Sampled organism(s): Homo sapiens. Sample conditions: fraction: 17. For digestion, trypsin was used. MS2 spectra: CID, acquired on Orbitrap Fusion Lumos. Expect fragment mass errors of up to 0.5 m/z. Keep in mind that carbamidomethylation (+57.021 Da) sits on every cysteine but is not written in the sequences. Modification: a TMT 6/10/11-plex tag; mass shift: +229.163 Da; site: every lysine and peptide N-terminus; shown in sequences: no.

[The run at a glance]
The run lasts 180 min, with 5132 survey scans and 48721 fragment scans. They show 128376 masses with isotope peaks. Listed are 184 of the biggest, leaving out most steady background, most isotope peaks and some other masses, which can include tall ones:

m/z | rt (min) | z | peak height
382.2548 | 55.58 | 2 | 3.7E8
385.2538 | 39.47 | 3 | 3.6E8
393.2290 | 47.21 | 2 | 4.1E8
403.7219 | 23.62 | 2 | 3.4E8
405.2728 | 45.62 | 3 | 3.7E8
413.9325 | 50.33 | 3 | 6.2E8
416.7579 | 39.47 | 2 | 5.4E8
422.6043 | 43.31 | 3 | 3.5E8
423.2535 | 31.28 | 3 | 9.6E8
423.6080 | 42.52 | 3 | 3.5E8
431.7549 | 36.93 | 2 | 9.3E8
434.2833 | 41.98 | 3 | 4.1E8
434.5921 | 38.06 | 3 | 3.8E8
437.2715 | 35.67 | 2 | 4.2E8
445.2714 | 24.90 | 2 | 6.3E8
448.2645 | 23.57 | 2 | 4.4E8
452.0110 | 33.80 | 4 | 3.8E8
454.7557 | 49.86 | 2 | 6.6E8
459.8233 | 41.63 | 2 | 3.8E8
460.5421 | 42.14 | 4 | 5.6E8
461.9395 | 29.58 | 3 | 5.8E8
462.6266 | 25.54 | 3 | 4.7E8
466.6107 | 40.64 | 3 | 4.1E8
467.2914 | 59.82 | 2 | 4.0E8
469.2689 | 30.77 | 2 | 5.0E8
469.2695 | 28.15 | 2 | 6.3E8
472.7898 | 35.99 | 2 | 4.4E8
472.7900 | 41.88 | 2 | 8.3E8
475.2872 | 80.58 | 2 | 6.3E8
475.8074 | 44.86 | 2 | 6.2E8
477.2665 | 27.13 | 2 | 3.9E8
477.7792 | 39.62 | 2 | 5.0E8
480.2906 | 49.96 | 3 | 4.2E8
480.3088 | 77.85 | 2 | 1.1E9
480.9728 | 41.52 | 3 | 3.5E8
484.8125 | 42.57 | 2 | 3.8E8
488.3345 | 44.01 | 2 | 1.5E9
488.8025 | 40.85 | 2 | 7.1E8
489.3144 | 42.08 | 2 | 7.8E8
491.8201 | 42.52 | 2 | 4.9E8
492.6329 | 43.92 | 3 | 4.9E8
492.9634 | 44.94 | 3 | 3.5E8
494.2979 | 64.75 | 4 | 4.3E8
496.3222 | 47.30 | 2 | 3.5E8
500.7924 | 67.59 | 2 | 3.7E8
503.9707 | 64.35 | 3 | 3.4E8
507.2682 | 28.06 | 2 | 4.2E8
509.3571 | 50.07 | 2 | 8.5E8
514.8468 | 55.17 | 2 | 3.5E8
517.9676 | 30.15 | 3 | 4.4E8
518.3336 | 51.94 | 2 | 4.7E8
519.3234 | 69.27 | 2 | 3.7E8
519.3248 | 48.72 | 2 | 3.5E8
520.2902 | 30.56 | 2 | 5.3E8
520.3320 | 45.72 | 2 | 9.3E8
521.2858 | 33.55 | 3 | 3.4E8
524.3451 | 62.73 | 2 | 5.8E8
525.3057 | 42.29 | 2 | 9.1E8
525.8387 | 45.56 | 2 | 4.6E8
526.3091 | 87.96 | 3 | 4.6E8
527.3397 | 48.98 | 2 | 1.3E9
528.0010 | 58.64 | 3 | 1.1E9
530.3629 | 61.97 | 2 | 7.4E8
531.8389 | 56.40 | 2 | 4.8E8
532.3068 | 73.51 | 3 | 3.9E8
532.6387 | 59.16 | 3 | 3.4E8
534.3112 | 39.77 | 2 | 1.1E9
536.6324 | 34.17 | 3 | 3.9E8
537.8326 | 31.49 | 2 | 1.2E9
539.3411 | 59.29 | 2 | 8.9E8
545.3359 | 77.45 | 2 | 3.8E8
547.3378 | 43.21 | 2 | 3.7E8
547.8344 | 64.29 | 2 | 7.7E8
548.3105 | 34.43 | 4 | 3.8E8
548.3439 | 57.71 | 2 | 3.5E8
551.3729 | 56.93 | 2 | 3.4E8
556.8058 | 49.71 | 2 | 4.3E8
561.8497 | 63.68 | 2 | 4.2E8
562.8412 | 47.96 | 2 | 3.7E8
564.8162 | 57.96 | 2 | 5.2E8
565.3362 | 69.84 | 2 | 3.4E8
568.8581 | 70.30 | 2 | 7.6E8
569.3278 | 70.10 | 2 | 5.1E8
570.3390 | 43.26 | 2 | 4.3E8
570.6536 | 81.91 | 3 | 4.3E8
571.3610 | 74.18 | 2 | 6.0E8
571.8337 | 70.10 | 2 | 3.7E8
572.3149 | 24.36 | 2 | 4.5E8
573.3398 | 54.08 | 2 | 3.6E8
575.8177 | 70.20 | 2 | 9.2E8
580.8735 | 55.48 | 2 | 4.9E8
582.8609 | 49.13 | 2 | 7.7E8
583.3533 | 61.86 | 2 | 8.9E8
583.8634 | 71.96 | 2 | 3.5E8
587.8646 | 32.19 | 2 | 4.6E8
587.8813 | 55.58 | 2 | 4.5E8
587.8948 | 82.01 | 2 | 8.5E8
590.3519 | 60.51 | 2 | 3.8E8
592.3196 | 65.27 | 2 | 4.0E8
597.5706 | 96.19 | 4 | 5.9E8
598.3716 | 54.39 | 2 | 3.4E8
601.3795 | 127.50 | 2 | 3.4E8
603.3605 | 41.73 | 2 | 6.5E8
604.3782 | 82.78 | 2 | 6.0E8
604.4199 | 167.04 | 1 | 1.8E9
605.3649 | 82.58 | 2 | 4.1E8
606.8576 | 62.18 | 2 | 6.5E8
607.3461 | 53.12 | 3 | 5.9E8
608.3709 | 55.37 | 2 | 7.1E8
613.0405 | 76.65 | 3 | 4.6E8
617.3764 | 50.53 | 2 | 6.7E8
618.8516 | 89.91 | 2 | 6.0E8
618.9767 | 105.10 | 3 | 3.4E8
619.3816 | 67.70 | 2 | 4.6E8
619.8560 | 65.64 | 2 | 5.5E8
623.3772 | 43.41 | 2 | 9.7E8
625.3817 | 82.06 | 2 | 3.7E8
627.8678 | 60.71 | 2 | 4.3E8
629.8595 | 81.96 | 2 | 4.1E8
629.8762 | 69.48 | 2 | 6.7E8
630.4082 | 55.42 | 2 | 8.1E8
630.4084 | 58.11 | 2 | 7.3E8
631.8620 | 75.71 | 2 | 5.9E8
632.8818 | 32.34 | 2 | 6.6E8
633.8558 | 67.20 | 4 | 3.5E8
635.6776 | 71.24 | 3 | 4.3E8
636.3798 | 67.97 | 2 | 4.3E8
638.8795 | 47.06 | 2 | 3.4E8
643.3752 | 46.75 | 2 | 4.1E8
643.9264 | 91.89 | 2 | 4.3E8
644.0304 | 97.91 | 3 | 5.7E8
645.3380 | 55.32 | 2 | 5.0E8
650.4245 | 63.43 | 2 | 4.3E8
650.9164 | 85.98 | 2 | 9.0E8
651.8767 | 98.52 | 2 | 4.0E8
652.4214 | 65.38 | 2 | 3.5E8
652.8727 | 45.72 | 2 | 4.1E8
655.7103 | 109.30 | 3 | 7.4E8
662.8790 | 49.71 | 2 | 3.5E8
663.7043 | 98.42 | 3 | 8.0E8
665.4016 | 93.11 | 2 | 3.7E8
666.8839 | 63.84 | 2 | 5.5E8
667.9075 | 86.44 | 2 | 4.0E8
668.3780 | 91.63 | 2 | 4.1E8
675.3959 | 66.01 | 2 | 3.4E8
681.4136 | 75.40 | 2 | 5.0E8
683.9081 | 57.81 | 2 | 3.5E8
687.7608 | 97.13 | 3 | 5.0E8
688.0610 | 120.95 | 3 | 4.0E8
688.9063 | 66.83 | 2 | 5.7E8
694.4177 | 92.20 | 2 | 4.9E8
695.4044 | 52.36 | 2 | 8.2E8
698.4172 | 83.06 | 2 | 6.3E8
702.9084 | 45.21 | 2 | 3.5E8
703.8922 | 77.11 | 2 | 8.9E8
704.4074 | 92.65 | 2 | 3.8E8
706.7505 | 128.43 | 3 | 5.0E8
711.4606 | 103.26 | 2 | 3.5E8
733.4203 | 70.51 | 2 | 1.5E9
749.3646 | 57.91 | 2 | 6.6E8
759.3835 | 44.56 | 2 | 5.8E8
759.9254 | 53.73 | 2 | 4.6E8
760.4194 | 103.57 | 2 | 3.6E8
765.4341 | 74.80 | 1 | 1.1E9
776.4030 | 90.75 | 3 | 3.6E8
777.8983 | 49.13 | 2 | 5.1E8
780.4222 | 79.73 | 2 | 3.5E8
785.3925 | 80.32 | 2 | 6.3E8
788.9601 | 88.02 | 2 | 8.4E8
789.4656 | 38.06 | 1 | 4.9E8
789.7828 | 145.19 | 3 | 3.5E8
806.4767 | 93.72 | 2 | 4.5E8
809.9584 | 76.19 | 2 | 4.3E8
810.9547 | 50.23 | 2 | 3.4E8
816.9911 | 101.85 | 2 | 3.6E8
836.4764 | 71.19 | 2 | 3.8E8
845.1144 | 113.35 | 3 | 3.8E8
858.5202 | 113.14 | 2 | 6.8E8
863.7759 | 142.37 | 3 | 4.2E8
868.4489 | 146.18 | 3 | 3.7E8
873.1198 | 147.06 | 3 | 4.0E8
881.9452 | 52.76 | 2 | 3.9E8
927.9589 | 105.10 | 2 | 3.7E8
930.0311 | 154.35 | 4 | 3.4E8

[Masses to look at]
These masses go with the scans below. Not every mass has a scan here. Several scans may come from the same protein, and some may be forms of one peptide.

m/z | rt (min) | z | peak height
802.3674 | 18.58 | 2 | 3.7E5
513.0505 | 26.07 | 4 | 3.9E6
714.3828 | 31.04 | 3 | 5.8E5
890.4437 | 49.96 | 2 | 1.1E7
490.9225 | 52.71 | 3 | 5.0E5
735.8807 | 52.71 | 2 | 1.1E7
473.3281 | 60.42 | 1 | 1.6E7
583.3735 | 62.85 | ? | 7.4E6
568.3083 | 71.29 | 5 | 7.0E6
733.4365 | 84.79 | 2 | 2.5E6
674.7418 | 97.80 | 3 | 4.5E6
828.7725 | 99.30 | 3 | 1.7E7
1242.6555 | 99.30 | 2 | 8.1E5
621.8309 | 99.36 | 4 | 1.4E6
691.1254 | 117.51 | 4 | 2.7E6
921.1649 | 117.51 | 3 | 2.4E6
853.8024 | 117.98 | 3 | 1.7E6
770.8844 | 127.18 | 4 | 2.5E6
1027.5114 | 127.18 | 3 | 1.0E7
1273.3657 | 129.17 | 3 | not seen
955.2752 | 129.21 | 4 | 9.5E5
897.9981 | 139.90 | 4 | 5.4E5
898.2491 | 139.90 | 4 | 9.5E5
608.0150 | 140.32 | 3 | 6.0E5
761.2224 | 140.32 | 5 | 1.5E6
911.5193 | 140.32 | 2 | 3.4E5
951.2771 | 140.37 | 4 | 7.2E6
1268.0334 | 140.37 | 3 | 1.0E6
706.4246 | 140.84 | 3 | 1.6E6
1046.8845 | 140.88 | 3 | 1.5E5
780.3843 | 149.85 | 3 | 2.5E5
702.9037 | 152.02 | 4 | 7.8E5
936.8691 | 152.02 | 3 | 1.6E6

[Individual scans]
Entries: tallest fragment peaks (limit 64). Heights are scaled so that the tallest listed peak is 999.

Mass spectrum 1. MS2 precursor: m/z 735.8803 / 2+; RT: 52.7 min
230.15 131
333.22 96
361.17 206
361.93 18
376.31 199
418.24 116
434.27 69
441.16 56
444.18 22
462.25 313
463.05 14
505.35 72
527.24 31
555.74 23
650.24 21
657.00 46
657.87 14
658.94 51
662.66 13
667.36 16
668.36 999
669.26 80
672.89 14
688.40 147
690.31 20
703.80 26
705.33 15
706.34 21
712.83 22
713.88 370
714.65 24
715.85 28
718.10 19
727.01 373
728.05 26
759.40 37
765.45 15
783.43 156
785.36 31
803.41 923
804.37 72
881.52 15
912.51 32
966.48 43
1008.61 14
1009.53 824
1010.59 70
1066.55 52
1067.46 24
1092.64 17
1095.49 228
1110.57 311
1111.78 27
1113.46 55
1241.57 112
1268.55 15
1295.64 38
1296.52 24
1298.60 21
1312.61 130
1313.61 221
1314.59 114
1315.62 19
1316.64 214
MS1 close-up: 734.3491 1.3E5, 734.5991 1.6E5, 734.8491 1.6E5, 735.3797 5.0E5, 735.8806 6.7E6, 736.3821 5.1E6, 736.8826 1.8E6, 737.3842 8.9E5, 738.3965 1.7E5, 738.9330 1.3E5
Peptide call: MTPEDYEK
Match confidence: high
Peaks accounted for: 668.36 [y3], 803.41 [b5], 1009.53 [y6], 727.01 [precursor-H2O²⁺], 462.25 [b2], 1110.57 [y7], 1095.49 [b7], 361.17 [b1], 376.31 [y1], 783.43 [y4], 688.40 [b4], 333.22 [a1], 669.26 [y3 isotope], 505.35 [y2], 804.37 [b5 isotope], 1010.59 [y6 isotope], 434.27 [a2], 966.48 [b6], 912.51 [y5], 785.36 [b5-H2O], 555.74 [y7²⁺], 444.18 [b2-H2O], 765.45 [y4-H2O], 463.05 [b2 isotope]

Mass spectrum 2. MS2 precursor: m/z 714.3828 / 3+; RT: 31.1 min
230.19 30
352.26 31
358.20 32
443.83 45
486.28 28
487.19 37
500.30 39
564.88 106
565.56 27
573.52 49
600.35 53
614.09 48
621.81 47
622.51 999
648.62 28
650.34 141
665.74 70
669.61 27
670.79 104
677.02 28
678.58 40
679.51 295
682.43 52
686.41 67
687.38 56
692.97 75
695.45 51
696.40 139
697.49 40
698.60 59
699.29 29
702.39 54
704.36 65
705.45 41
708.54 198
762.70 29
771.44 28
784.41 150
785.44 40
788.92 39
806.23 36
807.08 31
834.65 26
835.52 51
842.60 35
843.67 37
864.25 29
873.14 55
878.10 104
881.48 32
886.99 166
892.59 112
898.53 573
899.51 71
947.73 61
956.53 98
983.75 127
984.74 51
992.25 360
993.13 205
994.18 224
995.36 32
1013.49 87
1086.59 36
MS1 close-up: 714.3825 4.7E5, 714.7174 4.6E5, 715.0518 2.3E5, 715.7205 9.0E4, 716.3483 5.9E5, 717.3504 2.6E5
Peptide call: QNGKLEDNPSSGSPPR
Match confidence: high
Peaks accounted for: 622.51 [b7²⁺], 898.53 [y9], 679.51 [b8²⁺], 708.54 [precursor-H2O³⁺], 886.99 [b13²⁺], 784.41 [y8], 892.59 [y15²⁺], 564.88 [b6²⁺], 670.79 [b8-H2O²⁺ or b8-NH3²⁺], 878.10 [b13-H2O²⁺], 1013.49 [y10], 899.51 [y9 isotope], 600.35 [y6], 835.52 [y14²⁺], 785.44 [y8 isotope], 843.67 [b12²⁺], 358.20 [b1], 352.26 [y3-NH3], 771.44 [b10²⁺]

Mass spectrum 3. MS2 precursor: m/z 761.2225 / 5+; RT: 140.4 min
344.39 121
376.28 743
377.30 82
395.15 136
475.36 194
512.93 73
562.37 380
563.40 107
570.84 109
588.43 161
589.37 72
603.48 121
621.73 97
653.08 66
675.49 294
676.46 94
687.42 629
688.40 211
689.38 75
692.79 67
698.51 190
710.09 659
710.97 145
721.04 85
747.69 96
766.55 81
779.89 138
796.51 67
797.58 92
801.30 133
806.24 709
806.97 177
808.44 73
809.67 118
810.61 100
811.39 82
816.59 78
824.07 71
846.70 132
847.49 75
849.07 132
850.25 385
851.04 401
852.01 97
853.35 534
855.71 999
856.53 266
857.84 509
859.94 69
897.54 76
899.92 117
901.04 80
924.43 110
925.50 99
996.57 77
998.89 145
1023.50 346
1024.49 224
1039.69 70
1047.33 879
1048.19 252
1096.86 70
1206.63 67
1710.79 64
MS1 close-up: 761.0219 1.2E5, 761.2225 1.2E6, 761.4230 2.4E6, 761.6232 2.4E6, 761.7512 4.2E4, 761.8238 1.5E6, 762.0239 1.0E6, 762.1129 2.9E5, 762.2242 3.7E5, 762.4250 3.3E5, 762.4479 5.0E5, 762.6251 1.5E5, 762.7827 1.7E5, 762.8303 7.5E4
Peptide call: MNIVPIVNTNDAVVPPAEPNSDLQGVNVISVK
Match confidence: fairly high
Peaks accounted for: 855.71 [b14²⁺], 1047.33 [y18²⁺], 376.28 [y1], 806.24 [b13²⁺], 687.42 [b4], 850.25 [y14²⁺], 562.37 [y3], 675.49 [y4], 688.40 [b4 isotope], 475.36 [y2], 588.43 [b3], 998.89 [y17²⁺], 344.39 [b4²⁺], 563.40 [y3 isotope], 676.46 [y4 isotope], 721.04 [b11²⁺], 377.30 [y1 isotope], 766.55 [b5-H2O], 996.57 [b7], 897.54 [b6], 589.37 [b3 isotope], 1096.86 [y19²⁺]

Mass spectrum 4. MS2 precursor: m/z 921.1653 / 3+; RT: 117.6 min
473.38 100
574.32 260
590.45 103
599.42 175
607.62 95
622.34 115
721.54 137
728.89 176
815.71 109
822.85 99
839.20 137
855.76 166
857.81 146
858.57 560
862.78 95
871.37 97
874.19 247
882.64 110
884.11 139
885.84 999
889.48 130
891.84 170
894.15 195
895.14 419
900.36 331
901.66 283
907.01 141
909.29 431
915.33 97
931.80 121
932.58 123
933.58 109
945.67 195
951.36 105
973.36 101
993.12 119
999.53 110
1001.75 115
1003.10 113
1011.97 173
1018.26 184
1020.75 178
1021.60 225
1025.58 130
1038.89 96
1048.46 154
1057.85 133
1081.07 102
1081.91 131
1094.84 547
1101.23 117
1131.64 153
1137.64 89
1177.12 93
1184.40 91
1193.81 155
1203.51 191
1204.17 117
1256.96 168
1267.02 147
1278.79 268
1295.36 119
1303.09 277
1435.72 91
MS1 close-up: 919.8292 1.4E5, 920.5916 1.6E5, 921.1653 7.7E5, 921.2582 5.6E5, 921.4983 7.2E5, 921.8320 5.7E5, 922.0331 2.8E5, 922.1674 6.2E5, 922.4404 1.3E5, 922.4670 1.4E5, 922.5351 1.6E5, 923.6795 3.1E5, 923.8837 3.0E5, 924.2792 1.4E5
Peptide call: QIQFADDMQEFTKFPTK
Match confidence: high
Peaks accounted for: 1094.84 [b14²⁺], 574.32 [y3], 728.89 [y8²⁺], 599.42 [b3], 1193.81 [b16²⁺ or y16-H2O²⁺], 721.54 [y4], 932.58 [b6], 973.36 [y12²⁺], 1435.72 [b10]

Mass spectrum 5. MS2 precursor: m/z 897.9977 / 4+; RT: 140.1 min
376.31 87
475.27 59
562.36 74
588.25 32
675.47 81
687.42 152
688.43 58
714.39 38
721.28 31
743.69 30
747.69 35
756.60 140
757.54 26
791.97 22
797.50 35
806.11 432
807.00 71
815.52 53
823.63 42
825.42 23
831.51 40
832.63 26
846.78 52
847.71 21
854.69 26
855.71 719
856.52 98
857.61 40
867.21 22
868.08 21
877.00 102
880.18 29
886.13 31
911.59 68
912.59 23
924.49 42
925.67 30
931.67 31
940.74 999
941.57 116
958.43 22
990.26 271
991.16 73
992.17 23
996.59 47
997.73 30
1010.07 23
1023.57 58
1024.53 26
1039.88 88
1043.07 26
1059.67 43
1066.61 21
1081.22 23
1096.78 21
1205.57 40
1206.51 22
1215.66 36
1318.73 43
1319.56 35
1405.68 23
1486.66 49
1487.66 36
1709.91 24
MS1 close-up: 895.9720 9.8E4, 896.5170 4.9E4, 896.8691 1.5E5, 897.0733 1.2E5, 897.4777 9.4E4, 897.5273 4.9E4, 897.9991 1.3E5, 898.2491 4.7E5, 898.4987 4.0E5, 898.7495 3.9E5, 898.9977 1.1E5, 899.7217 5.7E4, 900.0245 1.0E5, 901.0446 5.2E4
Peptide call: MNIVPIVNTNDAVVPPAEPNSDLQGVISVK
Match confidence: fairly high
Peaks accounted for: 940.74 [y16²⁺], 855.71 [b14²⁺], 806.11 [b13²⁺], 990.26 [y17²⁺], 687.42 [b4], 756.60 [b12²⁺ or y5-H2O], 1039.88 [y18²⁺], 376.31 [y1], 675.47 [y4], 562.36 [y3], 688.43 [b4 isotope], 996.59 [b7], 831.51 [y6], 588.25 [b3], 997.73 [b7 isotope], 832.63 [y6 isotope], 1709.91 [b14]

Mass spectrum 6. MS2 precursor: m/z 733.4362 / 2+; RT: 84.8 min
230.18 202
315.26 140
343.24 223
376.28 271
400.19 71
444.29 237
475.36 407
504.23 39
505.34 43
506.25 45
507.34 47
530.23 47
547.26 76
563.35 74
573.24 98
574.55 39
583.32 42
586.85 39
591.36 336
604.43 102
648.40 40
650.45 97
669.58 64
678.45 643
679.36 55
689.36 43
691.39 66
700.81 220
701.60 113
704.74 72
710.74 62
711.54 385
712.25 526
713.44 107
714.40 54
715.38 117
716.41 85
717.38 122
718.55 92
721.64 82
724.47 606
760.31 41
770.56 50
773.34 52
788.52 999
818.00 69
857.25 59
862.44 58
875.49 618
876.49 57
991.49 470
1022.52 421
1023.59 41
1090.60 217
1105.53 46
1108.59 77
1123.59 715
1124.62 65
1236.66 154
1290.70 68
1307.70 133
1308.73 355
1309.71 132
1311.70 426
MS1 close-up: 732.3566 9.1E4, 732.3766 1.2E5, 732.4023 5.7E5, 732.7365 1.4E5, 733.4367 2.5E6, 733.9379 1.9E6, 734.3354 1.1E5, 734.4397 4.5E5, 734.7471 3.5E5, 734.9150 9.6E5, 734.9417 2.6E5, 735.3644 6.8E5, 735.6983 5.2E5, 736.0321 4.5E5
Peptide call: LTFSPSEVK
Match confidence: high
Peaks accounted for: 788.52 [y5], 1123.59 [y8], 678.45 [b4], 875.49 [y6], 724.47 [precursor-H2O²⁺], 991.49 [b7], 1022.52 [y7], 475.36 [y2], 591.36 [b3], 376.28 [y1], 444.29 [b2], 343.24 [b1], 1090.60 [b8], 315.26 [a1], 604.43 [y3], 573.24 [b3-H2O], 650.45 [a4], 563.35 [a3], 691.39 [y4], 1124.62 [y8 isotope], 862.44 [b6], 876.49 [y6 isotope], 679.36 [b4 isotope], 770.56 [y5-H2O], 1105.53 [y8-H2O], 1023.59 [y7 isotope]

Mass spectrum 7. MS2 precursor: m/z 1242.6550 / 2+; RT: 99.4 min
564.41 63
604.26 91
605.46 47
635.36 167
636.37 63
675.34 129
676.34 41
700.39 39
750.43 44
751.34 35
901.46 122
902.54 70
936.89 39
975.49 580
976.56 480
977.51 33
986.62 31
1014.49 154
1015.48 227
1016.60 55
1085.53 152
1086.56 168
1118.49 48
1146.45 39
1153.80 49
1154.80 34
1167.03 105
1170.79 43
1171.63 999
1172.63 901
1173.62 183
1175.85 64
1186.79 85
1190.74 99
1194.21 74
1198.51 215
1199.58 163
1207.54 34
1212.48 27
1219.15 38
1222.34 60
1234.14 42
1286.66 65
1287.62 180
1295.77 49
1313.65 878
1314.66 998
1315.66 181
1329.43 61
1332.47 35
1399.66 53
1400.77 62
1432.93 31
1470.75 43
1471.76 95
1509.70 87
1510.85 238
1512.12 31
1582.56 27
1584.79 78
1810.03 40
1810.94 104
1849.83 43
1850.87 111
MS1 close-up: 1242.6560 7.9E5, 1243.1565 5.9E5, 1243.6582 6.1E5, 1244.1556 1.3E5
Peptide call: MGGEAPELALDPVPQDASTK
Match confidence: high
Peaks accounted for: 1171.63 [y9], 1172.63 [y9 isotope], 1313.65 [b11], 975.49 [y7], 1198.51 [b10], 635.36 [y4], 1199.58 [b10 isotope], 1014.49 [b8], 1085.53 [b9], 675.34 [b5], 901.46 [b7], 604.26 [b4], 1509.70 [b13], 902.54 [b7 isotope], 1286.66 [y10], 636.37 [y4 isotope], 564.41 [y3], 1399.66 [y11], 1295.77 [b11-H2O], 605.46 [b4 isotope], 750.43 [y5], 1849.83 [b16], 1470.75 [y12], 676.34 [b5 isotope], 1810.03 [y15], 700.39 [y11²⁺], 986.62 [a8]

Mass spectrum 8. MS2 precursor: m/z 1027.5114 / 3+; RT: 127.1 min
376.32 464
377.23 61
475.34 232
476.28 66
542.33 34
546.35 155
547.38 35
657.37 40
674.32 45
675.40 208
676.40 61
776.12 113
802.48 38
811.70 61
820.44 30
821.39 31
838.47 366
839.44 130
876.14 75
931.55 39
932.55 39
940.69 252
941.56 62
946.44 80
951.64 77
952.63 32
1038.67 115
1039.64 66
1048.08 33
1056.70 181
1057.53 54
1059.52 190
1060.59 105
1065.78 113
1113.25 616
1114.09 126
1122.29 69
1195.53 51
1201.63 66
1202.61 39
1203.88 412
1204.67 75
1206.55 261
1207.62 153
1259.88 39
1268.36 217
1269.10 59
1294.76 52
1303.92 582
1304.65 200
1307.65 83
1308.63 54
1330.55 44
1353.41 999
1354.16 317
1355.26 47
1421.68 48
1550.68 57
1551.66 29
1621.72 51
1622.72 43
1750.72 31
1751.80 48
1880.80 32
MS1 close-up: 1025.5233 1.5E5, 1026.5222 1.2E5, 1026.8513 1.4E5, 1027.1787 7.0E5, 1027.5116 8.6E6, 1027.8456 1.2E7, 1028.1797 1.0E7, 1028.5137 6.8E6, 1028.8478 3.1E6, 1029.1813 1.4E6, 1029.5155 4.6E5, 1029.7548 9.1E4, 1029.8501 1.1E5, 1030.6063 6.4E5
Peptide call: QIACDELFTNEAEEYSLYEAVK
Match confidence: high
Peaks accounted for: 1353.41 [b21²⁺], 1113.25 [b17-H2O²⁺], 1303.92 [b20²⁺], 376.32 [y1], 1203.88 [b18²⁺], 838.47 [y5], 1206.55 [b8], 940.69 [b14²⁺], 475.34 [y2], 1268.36 [b19²⁺], 675.40 [y4], 1059.52 [b7], 1056.70 [b16-H2O²⁺], 546.35 [y3], 1207.62 [b8 isotope], 839.44 [y5 isotope], 1038.67 [y7], 776.12 [b11²⁺], 1065.78 [b16²⁺], 1060.59 [b7 isotope], 1307.65 [b9], 946.44 [b6], 951.64 [y6], 876.14 [b13²⁺], 1201.63 [y8], 1039.64 [y7 isotope], 676.40 [y4 isotope], 377.23 [y1 isotope], 1550.68 [b11], 1308.63 [b9 isotope], 1294.76 [b20-H2O²⁺], 1621.72 [b12], 1421.68 [b10], 1330.55 [y9], 1622.72 [b12 isotope], 657.37 [y4-H2O], 1202.61 [y8 isotope], 931.55 [b14-H2O²⁺], 802.48 [b12-H2O²⁺], 547.38 [y3 isotope], 542.33 [b3], 952.63 [y6 isotope], 1750.72 [b13], 820.44 [y5-H2O], 1551.66 [b11 isotope]

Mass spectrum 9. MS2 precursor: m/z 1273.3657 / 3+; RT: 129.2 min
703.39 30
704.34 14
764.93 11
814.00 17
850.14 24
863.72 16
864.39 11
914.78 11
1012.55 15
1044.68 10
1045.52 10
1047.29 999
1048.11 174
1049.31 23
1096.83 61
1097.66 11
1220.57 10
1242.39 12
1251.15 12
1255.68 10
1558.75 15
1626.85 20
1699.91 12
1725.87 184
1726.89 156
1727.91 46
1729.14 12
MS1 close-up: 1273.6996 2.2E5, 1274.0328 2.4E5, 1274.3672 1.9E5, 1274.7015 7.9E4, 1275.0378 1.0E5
Against scan 3, the neutral mass is about 16.00 Da heavier. Shared peaks include that scan's y14²⁺, y18²⁺ and y19²⁺. Shifted by that mass: that scan's b4 to 703.39.
Peptide call: M(ox)NIVPIVNTNDAVVPPAEPNSDLQGVNVISVK
Match confidence: low
Peaks accounted for: 1047.29 [y18²⁺], 1725.87 [b14], 1726.89 [b14 isotope], 1096.83 [y19²⁺], 703.39 [b4], 850.14 [y14²⁺], 704.34 [b4 isotope]

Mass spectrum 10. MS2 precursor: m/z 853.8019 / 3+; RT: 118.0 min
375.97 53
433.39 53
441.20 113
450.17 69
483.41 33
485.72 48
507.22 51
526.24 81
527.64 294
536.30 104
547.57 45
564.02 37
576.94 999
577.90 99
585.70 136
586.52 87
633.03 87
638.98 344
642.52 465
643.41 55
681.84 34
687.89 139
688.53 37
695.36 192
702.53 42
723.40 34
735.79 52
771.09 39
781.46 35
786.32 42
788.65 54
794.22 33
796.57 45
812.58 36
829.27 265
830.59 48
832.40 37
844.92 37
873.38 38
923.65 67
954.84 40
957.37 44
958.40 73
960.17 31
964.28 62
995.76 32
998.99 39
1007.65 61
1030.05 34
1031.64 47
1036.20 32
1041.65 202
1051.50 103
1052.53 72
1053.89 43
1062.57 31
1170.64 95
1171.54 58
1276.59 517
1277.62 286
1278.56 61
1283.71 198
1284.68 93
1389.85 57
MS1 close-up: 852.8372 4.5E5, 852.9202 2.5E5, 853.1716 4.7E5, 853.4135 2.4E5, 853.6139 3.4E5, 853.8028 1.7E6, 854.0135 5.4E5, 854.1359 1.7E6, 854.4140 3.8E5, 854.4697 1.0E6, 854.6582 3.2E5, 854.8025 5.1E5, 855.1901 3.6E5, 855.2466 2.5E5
Peptide call: EAPATSIATVLPQPMTSAMGK
Match confidence: high
Peaks accounted for: 576.94 [b10-H2O²⁺], 1276.59 [y10], 642.52 [b11²⁺], 638.98 [y10²⁺], 1277.62 [y10 isotope], 1283.71 [b11], 695.36 [y11²⁺], 585.70 [b10²⁺], 536.30 [b9²⁺], 1051.50 [y8], 1170.64 [b10], 1284.68 [b11 isotope], 526.24 [y8²⁺], 1052.53 [y8 isotope], 1171.54 [b10 isotope], 1389.85 [y11], 433.39 [y2], 681.84 [b12-H2O²⁺]

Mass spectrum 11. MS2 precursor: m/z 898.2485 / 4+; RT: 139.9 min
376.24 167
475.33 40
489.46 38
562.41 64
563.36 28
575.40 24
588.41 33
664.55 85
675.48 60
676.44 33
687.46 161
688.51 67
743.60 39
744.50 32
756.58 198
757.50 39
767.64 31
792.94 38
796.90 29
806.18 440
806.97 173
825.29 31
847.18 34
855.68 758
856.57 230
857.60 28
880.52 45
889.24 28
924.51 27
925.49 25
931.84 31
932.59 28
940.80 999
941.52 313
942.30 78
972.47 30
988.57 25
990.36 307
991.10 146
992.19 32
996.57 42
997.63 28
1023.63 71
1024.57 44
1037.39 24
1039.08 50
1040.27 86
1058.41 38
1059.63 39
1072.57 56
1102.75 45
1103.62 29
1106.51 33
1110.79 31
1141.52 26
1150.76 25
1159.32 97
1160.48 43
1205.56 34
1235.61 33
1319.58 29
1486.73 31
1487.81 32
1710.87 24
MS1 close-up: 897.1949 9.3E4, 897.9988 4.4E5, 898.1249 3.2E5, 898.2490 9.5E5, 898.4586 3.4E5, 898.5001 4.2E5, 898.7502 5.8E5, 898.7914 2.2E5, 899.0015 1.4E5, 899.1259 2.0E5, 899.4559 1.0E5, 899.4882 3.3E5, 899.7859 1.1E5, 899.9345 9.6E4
Peptide call: MNIVPIVNTNDAVVPPAEPNSDLQGVISVK picked at isotope +1
Match confidence: medium
Peaks accounted for: 940.80 [y16²⁺], 855.68 [b14²⁺], 806.18 [b13²⁺], 941.52 [y7-H2O], 990.36 [y17²⁺], 756.58 [y5-H2O or b12²⁺], 376.24 [y1], 687.46 [b4], 688.51 [b4 isotope], 562.41 [y3], 675.48 [y4], 1072.57 [y8], 880.52 [b6-NH3], 996.57 [b7], 743.60 [y12²⁺], 588.41 [b3], 676.44 [y4 isotope], 1110.79 [b8], 563.36 [y3 isotope], 997.63 [b7 isotope]

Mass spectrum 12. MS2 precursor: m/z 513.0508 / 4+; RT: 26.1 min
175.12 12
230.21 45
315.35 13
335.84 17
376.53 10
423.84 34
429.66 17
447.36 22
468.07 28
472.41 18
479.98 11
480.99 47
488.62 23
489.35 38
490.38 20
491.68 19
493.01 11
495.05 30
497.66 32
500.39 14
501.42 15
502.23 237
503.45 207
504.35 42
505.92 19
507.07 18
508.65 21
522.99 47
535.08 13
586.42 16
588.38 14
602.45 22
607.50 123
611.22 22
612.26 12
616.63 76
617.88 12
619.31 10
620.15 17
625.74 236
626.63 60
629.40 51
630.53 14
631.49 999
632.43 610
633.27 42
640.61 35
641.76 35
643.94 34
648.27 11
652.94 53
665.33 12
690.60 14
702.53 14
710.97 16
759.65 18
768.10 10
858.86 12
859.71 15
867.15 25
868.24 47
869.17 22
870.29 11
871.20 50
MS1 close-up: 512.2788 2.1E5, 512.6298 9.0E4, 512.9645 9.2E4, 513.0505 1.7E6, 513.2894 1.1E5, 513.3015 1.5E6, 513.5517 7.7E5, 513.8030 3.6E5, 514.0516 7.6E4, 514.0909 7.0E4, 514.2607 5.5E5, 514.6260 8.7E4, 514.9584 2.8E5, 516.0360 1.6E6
Peptide call: GCSNKPTTVNKR
Match confidence: fairly high
Peaks accounted for: 625.74 [b11³⁺], 652.94 [b8²⁺], 629.40 [y3-NH3], 522.99 [y7²⁺], 423.84 [y5²⁺], 447.36 [b2], 602.45 [b7²⁺], 630.53 [y3-NH3 isotope]

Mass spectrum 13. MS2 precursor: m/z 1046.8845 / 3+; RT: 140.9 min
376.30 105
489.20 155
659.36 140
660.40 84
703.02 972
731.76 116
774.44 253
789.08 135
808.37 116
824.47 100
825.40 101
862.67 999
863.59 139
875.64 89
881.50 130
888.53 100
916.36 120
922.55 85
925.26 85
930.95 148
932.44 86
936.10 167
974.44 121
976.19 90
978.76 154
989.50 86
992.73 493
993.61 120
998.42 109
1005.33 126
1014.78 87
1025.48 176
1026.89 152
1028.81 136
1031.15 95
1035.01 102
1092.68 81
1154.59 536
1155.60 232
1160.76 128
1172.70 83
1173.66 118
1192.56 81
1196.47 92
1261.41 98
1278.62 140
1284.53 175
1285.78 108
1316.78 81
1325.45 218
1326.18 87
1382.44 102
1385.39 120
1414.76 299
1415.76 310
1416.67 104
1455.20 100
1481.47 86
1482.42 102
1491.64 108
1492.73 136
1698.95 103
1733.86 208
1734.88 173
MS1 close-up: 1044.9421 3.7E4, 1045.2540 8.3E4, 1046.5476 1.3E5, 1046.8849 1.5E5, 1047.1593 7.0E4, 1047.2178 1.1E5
Peptide call: GSDESIGKGDGFDFLPQLNSVFPPR picked at isotope +1
Match confidence: high
Peaks accounted for: 862.67 [b13²⁺], 703.02 [b10²⁺], 1154.59 [y10], 992.73 [b15²⁺], 1415.76 [y12 isotope], 1414.76 [y12], 1155.60 [y10 isotope], 1325.45 [y22²⁺], 1733.86 [y15], 1734.88 [y15 isotope], 936.10 [b14²⁺], 489.20 [b3], 1160.76 [y19²⁺], 1385.39 [b22²⁺], 1482.42 [b24²⁺], 925.26 [y16²⁺]

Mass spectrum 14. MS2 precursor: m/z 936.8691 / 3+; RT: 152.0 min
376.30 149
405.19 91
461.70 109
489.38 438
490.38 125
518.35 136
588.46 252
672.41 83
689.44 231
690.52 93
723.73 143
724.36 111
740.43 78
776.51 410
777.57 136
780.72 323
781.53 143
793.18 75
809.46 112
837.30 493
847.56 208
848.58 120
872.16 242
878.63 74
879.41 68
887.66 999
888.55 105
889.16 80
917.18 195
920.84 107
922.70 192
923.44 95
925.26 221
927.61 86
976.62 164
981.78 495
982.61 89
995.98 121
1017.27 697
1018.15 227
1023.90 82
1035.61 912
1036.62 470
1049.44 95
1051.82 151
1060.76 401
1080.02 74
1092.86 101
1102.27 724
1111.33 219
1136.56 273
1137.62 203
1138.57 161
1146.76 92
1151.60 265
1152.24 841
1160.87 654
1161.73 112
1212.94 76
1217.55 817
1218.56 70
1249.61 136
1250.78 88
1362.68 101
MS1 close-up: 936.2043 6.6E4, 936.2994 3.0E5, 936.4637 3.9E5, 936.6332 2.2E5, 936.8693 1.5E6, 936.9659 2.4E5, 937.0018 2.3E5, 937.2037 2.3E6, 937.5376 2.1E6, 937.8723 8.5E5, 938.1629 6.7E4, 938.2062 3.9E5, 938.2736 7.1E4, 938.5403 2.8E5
Peptide call: EVTLHLLPGEQLLCEASTVLK
Match confidence: high
Peaks accounted for: 887.66 [y14²⁺], 1035.61 [b7], 1217.55 [b20²⁺], 1102.27 [b18-H2O²⁺], 1017.27 [b16²⁺], 1160.87 [b19²⁺], 981.78 [b15²⁺], 837.30 [b13²⁺], 1036.62 [b7 isotope], 489.38 [y2], 776.51 [y5], 1060.76 [b17²⁺], 780.72 [b12²⁺], 1136.56 [y8], 1151.60 [b19-H2O²⁺], 588.46 [y3], 689.44 [y4], 1111.33 [b18²⁺], 847.56 [y6], 1137.62 [y8 isotope], 917.18 [b14²⁺], 922.70 [b6], 976.62 [y7], 376.30 [y1], 518.35 [b7²⁺], 777.57 [y5 isotope], 1249.61 [y9], 490.38 [y2 isotope], 848.58 [y6 isotope], 809.46 [b5], 461.70 [b6²⁺], 1362.68 [y10], 690.52 [y4 isotope], 405.19 [b5²⁺], 1250.78 [y9 isotope], 672.41 [b4], 878.63 [y14-H2O²⁺]

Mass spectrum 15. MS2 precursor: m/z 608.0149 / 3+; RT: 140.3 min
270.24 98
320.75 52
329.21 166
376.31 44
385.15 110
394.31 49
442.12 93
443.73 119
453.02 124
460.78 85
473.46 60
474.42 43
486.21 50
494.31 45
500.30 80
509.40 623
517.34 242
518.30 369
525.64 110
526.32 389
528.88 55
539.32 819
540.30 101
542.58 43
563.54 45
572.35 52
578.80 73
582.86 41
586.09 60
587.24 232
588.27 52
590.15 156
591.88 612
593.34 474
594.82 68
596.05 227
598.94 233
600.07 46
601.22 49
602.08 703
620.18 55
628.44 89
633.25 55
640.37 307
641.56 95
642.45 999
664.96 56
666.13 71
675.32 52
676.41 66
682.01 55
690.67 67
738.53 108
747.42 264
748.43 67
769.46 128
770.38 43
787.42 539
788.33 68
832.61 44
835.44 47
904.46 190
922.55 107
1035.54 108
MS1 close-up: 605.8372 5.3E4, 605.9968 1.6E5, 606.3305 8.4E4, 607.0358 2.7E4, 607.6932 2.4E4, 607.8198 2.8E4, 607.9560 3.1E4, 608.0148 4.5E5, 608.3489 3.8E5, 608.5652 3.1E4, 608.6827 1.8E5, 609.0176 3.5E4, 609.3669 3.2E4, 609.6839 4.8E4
Peptide call: YEILSSIFTPIPGR
Match confidence: high
Peaks accounted for: 642.45 [b9²⁺], 539.32 [y5], 602.08 [precursor-H2O³⁺], 509.40 [b7-H2O²⁺], 591.88 [b8²⁺], 787.42 [y7], 518.30 [b7²⁺], 640.37 [y6], 747.42 [b11²⁺], 904.46 [b6-H2O], 329.21 [y3], 769.46 [y7-H2O], 738.53 [b11-H2O²⁺], 1035.54 [b7], 922.55 [b6], 540.30 [y5 isotope], 270.24 [y5²⁺], 641.56 [y6 isotope], 788.33 [y7 isotope], 682.01 [b10-H2O²⁺], 320.75 [y6²⁺], 394.31 [y7²⁺], 835.44 [b5], 582.86 [b8-H2O²⁺]

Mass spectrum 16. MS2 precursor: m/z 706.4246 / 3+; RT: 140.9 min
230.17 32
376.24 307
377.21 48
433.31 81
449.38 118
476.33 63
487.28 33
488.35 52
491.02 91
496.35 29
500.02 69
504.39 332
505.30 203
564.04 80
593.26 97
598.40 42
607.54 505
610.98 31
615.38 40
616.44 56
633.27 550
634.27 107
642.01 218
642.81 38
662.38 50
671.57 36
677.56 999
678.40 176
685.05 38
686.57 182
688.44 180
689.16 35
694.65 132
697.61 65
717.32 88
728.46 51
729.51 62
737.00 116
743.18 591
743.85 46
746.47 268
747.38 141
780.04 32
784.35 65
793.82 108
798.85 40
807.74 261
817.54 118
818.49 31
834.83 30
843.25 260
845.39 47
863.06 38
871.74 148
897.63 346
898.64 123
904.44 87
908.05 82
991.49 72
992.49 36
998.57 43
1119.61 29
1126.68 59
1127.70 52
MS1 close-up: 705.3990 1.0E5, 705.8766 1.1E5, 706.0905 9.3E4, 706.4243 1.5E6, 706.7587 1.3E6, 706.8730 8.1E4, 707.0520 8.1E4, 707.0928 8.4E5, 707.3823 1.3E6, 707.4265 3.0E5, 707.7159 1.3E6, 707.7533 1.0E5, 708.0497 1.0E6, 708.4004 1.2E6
Peptide call: SLLQLITQSSALEQK
Match confidence: high
Peaks accounted for: 677.56 [b11-H2O²⁺], 743.18 [b12²⁺], 633.27 [y3], 607.54 [b9²⁺], 897.63 [b6], 504.39 [y2], 376.24 [y1], 746.47 [y4], 807.74 [b13²⁺], 642.01 [b10-H2O²⁺], 686.57 [b11²⁺], 871.74 [b14²⁺], 747.38 [y4 isotope], 898.64 [b6 isotope], 449.38 [b6²⁺], 817.54 [y5], 634.27 [y3 isotope], 491.02 [b7-H2O²⁺], 904.44 [y6], 564.04 [b8²⁺], 991.49 [y7], 500.02 [b7²⁺], 729.51 [y4-NH3], 1126.68 [b8], 616.44 [y3-NH3], 1127.70 [b8 isotope], 728.46 [y4-H2O], 377.21 [y1 isotope], 998.57 [b7], 598.40 [b9-H2O²⁺], 615.38 [y3-H2O], 671.57 [b4], 992.49 [y7 isotope], 610.98 [y9²⁺], 818.49 [y5 isotope], 496.35 [y7²⁺], 1119.61 [y8]

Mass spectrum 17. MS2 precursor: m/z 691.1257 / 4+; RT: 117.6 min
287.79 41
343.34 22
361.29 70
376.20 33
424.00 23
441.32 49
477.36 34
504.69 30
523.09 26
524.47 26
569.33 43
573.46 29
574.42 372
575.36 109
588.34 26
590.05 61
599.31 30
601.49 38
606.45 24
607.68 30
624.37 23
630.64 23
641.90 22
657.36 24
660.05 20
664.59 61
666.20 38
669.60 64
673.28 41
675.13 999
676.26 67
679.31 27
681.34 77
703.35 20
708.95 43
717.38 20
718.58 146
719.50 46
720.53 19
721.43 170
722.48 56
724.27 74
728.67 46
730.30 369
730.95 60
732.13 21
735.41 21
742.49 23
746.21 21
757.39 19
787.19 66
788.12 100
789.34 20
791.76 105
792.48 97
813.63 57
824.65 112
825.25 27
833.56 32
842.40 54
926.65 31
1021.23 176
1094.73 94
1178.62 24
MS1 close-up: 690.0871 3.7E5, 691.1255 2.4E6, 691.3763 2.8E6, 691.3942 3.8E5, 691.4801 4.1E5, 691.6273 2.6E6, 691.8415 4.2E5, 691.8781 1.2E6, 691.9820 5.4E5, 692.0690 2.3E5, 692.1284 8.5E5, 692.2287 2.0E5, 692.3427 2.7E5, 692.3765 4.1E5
The same neutral mass as scan 4, at another charge and at about the same time. The peaks in common include scan 4's b3, b14²⁺, y3 and y4.
Peptide call: QIQFADDMQEFTKFPTK
Match confidence: high
Peaks accounted for: 574.42 [y3], 1021.23 [b13²⁺], 721.43 [y4], 718.58 [b10²⁺], 575.36 [y3 isotope], 791.76 [b11²⁺], 792.48 [y9²⁺], 1094.73 [b14²⁺], 722.48 [y4 isotope], 842.40 [b12²⁺], 477.36 [y2], 376.20 [y1], 599.31 [b3], 1178.62 [b8]

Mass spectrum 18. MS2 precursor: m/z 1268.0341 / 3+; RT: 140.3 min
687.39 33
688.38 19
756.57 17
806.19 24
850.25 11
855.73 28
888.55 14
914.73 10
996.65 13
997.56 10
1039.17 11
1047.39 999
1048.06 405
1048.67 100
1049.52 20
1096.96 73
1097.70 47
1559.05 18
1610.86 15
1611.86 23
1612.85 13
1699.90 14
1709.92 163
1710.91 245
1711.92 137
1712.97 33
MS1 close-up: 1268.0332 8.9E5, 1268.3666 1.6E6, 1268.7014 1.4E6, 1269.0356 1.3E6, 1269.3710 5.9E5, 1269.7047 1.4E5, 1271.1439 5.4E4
Same neutral mass as scan 3, in a different charge state and at about the same time. Recurring here: scan 3's b4, b13²⁺, b14²⁺, y18²⁺ and y19²⁺.
Peptide call: MNIVPIVNTNDAVVPPAEPNSDLQGVNVISVK
Match confidence: low
Peaks accounted for: 1047.39 [y18²⁺], 1709.92 [b14], 1096.96 [y19²⁺], 687.39 [b4], 855.73 [b14²⁺], 806.19 [b13²⁺], 1611.86 [b29-H2O²⁺], 688.38 [b4 isotope], 1610.86 [b13], 888.55 [y6]

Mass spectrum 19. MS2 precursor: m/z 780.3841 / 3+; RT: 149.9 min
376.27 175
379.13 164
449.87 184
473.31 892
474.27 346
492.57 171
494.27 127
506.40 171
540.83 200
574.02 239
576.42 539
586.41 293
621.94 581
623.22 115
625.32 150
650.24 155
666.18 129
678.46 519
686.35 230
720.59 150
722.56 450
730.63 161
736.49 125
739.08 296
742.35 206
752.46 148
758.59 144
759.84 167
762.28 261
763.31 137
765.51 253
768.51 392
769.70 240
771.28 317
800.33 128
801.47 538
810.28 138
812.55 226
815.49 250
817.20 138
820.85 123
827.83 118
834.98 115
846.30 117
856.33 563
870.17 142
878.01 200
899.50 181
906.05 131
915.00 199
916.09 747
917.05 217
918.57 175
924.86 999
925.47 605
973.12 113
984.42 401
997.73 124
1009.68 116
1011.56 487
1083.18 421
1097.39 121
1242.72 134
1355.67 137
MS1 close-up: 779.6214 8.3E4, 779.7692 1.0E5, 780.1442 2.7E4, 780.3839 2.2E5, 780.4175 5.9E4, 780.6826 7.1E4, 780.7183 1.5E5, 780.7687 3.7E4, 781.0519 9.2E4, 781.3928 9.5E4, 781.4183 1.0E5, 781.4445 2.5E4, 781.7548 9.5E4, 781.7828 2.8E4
Peptide call: ITEIDPICALQACMDGFR
Match confidence: high
Peaks accounted for: 621.94 [b9²⁺], 856.33 [y7], 801.47 [b5], 678.46 [b10²⁺], 1011.56 [b7], 1083.18 [b17²⁺], 984.42 [y8], 686.35 [b4], 742.35 [b11²⁺], 379.13 [y3], 625.32 [y5], 1355.67 [b10], 1242.72 [b9], 494.27 [y4], 1097.39 [y9], 827.83 [y14²⁺], 1009.68 [b16²⁺]

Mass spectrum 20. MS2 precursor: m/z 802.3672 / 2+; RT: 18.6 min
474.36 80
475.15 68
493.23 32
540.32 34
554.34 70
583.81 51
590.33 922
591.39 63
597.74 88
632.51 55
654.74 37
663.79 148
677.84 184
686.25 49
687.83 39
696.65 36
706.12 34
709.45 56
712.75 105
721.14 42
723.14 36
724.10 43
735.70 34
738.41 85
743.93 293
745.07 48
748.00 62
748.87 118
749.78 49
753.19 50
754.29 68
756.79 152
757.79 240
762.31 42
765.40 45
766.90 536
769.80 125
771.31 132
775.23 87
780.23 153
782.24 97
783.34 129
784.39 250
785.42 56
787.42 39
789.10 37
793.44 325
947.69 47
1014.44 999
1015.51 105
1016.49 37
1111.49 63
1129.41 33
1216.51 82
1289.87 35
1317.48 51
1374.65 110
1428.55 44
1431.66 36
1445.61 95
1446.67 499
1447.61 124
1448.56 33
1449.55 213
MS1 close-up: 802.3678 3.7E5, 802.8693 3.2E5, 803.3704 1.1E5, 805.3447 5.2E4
Peptide call: GTSDKCSCCA
Match confidence: high
Peaks accounted for: 1014.44 [y6], 590.33 [b4], 793.44 [precursor-H2O²⁺], 757.79 [b9²⁺], 677.84 [b8²⁺], 1015.51 [y6 isotope], 597.74 [b7²⁺], 1216.51 [y8], 591.39 [b4 isotope], 1111.49 [y7-H2O], 1317.48 [y9], 947.69 [b5], 1129.41 [y7]

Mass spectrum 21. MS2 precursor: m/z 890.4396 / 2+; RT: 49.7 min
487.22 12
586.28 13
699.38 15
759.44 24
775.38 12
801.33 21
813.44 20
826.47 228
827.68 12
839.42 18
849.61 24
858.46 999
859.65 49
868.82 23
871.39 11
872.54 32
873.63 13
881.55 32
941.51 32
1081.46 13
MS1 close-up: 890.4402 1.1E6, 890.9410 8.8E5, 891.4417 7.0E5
Peptide call: AGEVINQPM(ox)M(ox)MAAR
Match confidence: very low
Also possible: AGEVINQPM(ox)MM(ox)AAR, very low; AGEVINQPMM(ox)M(ox)AAR, very low
Fragments explained for the first candidate: 881.55 [precursor-H2O²⁺], 941.51 [b7], 813.44 [b6], 699.38 [b5], 586.28 [b4], 487.22 [b3]

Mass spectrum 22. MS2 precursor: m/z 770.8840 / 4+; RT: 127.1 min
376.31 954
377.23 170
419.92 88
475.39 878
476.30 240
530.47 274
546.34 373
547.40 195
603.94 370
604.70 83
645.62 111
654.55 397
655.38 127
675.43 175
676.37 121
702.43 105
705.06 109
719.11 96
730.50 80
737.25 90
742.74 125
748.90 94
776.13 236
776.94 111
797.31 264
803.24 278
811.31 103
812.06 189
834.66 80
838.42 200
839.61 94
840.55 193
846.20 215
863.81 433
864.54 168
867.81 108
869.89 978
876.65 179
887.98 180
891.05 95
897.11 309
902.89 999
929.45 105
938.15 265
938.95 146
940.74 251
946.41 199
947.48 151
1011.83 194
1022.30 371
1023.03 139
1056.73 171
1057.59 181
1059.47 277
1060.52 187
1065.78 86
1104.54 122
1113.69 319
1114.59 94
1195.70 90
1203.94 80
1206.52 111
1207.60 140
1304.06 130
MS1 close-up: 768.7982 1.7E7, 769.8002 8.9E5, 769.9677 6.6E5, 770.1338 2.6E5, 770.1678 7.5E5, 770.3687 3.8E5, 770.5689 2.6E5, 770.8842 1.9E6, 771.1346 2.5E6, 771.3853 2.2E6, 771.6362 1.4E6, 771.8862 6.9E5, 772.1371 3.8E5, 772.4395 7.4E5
The same neutral mass as scan 8, at another charge and at about the same time. Recurring here: that scan's b16²⁺, b18²⁺, b20²⁺, y1, y2, y3, y4 and y5.
Peptide call: QIACDELFTNEAEEYSLYEAVK
Match confidence: high
Peaks accounted for: 376.31 [y1], 475.39 [y2], 546.34 [y3], 1022.30 [b15²⁺], 603.94 [b8²⁺], 1059.47 [b7], 938.15 [y14²⁺], 940.74 [b14²⁺], 476.30 [y2 isotope], 776.13 [b11²⁺], 838.42 [y5], 946.41 [b6], 1060.52 [b7 isotope], 675.43 [y4], 377.23 [y1 isotope], 947.48 [b6 isotope], 1304.06 [b20²⁺], 1206.52 [b8], 702.43 [b4], 811.31 [b12²⁺], 839.61 [y5 isotope], 419.92 [y5²⁺], 1065.78 [b16²⁺], 730.50 [y10²⁺], 1203.94 [b18²⁺]

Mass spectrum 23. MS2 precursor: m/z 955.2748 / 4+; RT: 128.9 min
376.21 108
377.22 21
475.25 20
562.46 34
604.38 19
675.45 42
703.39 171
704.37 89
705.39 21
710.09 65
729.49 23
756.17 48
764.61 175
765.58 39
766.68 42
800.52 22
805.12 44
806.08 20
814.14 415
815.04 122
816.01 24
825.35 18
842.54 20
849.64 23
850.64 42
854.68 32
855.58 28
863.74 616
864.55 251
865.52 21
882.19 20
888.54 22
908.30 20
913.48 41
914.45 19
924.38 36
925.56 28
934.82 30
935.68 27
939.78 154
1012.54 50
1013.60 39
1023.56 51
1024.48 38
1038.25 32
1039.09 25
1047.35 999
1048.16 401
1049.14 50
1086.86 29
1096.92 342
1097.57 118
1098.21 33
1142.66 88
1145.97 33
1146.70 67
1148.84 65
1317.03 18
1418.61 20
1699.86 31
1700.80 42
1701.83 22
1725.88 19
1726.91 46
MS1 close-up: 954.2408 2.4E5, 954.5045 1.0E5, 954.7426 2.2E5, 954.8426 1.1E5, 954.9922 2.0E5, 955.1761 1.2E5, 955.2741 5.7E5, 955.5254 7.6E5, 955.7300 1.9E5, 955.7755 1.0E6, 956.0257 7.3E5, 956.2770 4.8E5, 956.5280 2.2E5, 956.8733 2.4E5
Against scan 3, this peptide measures about 15.99 Da heavier. Shared peaks include that scan's y1, y2, y3, y4, y18²⁺ and y19²⁺. Moved by the same mass, divided by the ion's charge: that scan's b3 to 604.38, b4 to 703.39, b6 to 913.48, b7 to 1012.54, b13²⁺ to 814.14.
Peptide call: M(ox)NIVPIVNTNDAVVPPAEPNSDLQGVNVISVK
Match confidence: high
Peaks accounted for: 1047.35 [y18²⁺], 863.74 [b14²⁺], 814.14 [b13²⁺], 1096.92 [y19²⁺], 764.61 [b12²⁺], 703.39 [b4], 376.21 [y1], 704.37 [b4 isotope], 1012.54 [b7], 675.45 [y4], 913.48 [b6], 1013.60 [b7 isotope], 562.46 [y3], 800.52 [b5], 888.54 [y6], 475.25 [y2], 914.45 [b6 isotope], 1725.88 [b14], 604.38 [b3]

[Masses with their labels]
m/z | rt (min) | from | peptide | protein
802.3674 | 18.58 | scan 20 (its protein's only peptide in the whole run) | GTSDKCSCCA | MT1X (rests on one peptide)
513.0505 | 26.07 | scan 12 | GCSNKPTTVNKR | NEDD1
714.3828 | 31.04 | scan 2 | QNGKLEDNPSSGSPPR | CTDSPL2
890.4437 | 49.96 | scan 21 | AGEVINQPM(ox)M(ox)MAAR (site uncertain) | VCL
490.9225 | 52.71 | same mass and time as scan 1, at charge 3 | MTPEDYEK | NMRAL1
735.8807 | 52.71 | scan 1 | MTPEDYEK | NMRAL1
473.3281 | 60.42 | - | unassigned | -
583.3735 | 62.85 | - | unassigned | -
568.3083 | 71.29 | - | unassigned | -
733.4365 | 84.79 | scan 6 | LTFSPSEVK | ALDH18A1
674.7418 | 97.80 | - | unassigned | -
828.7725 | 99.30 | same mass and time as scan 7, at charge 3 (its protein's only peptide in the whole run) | MGGEAPELALDPVPQDASTK | BAX (rests on one peptide)
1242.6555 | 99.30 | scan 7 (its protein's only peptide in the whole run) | MGGEAPELALDPVPQDASTK | BAX (rests on one peptide)
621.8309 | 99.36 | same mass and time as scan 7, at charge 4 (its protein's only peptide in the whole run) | MGGEAPELALDPVPQDASTK | BAX (rests on one peptide)
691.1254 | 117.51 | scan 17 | QIQFADDMQEFTKFPTK | AHCYL1
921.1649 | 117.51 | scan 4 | QIQFADDMQEFTKFPTK | AHCYL1
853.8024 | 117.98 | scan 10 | EAPATSIATVLPQPMTSAMGK | NEDD1
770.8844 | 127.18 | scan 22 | QIACDELFTNEAEEYSLYEAVK | OTULIN
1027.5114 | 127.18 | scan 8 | QIACDELFTNEAEEYSLYEAVK | OTULIN
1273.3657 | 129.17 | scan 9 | M(ox)NIVPIVNTNDAVVPPAEPNSDLQGVNVISVK (uncertain) | ALDH18A1, if the peptide is right
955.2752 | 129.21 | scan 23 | M(ox)NIVPIVNTNDAVVPPAEPNSDLQGVNVISVK | ALDH18A1
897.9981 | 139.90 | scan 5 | MNIVPIVNTNDAVVPPAEPNSDLQGVISVK | a variant or close relative of ALDH18A1
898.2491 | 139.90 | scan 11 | MNIVPIVNTNDAVVPPAEPNSDLQGVISVK picked at isotope +1 (uncertain) | a variant or close relative of ALDH18A1, if the peptide is right
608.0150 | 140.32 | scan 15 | YEILSSIFTPIPGR | LIG4
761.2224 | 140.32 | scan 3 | MNIVPIVNTNDAVVPPAEPNSDLQGVNVISVK | ALDH18A1
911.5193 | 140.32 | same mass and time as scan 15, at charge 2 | YEILSSIFTPIPGR | LIG4
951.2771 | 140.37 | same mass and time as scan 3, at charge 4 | MNIVPIVNTNDAVVPPAEPNSDLQGVNVISVK | ALDH18A1
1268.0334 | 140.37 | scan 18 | MNIVPIVNTNDAVVPPAEPNSDLQGVNVISVK (uncertain) | ALDH18A1, if the peptide is right
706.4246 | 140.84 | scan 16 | SLLQLITQSSALEQK | LIG4
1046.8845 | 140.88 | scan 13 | GSDESIGKGDGFDFLPQLNSVFPPR picked at isotope +1 | NEDD1
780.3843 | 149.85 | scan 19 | ITEIDPICALQACMDGFR | AHCYL1
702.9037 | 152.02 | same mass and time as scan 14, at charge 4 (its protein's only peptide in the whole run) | EVTLHLLPGEQLLCEASTVLK | MTMR12 (rests on one peptide)
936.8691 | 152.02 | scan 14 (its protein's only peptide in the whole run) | EVTLHLLPGEQLLCEASTVLK | MTMR12 (rests on one peptide)

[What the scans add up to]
- Scans 3, 5, 6 and 23: 3 peptides of Delta-1-pyrroline-5-carboxylate synthase (ALDH18A1, P54886) or of its close relatives. Scans 9, 11 and 18 may belong here too.
- Scans 4, 17 and 19: 2 peptides of S-adenosylhomocysteine hydrolase-like protein 1 (AHCYL1, O43865). These scans cover residues 41-57 and 339-356 of its 530 residues.
- Scans 10, 12 and 13: 3 peptides of Protein NEDD1 (NEDD1, Q8NHV4). These scans cover residues 313-324, 343-363 and 422-446 of its 660 residues.
- Scans 15 and 16: 2 peptides of DNA ligase 4 (LIG4, P49917). These scans cover residues 170-184 and 386-399 of its 911 residues.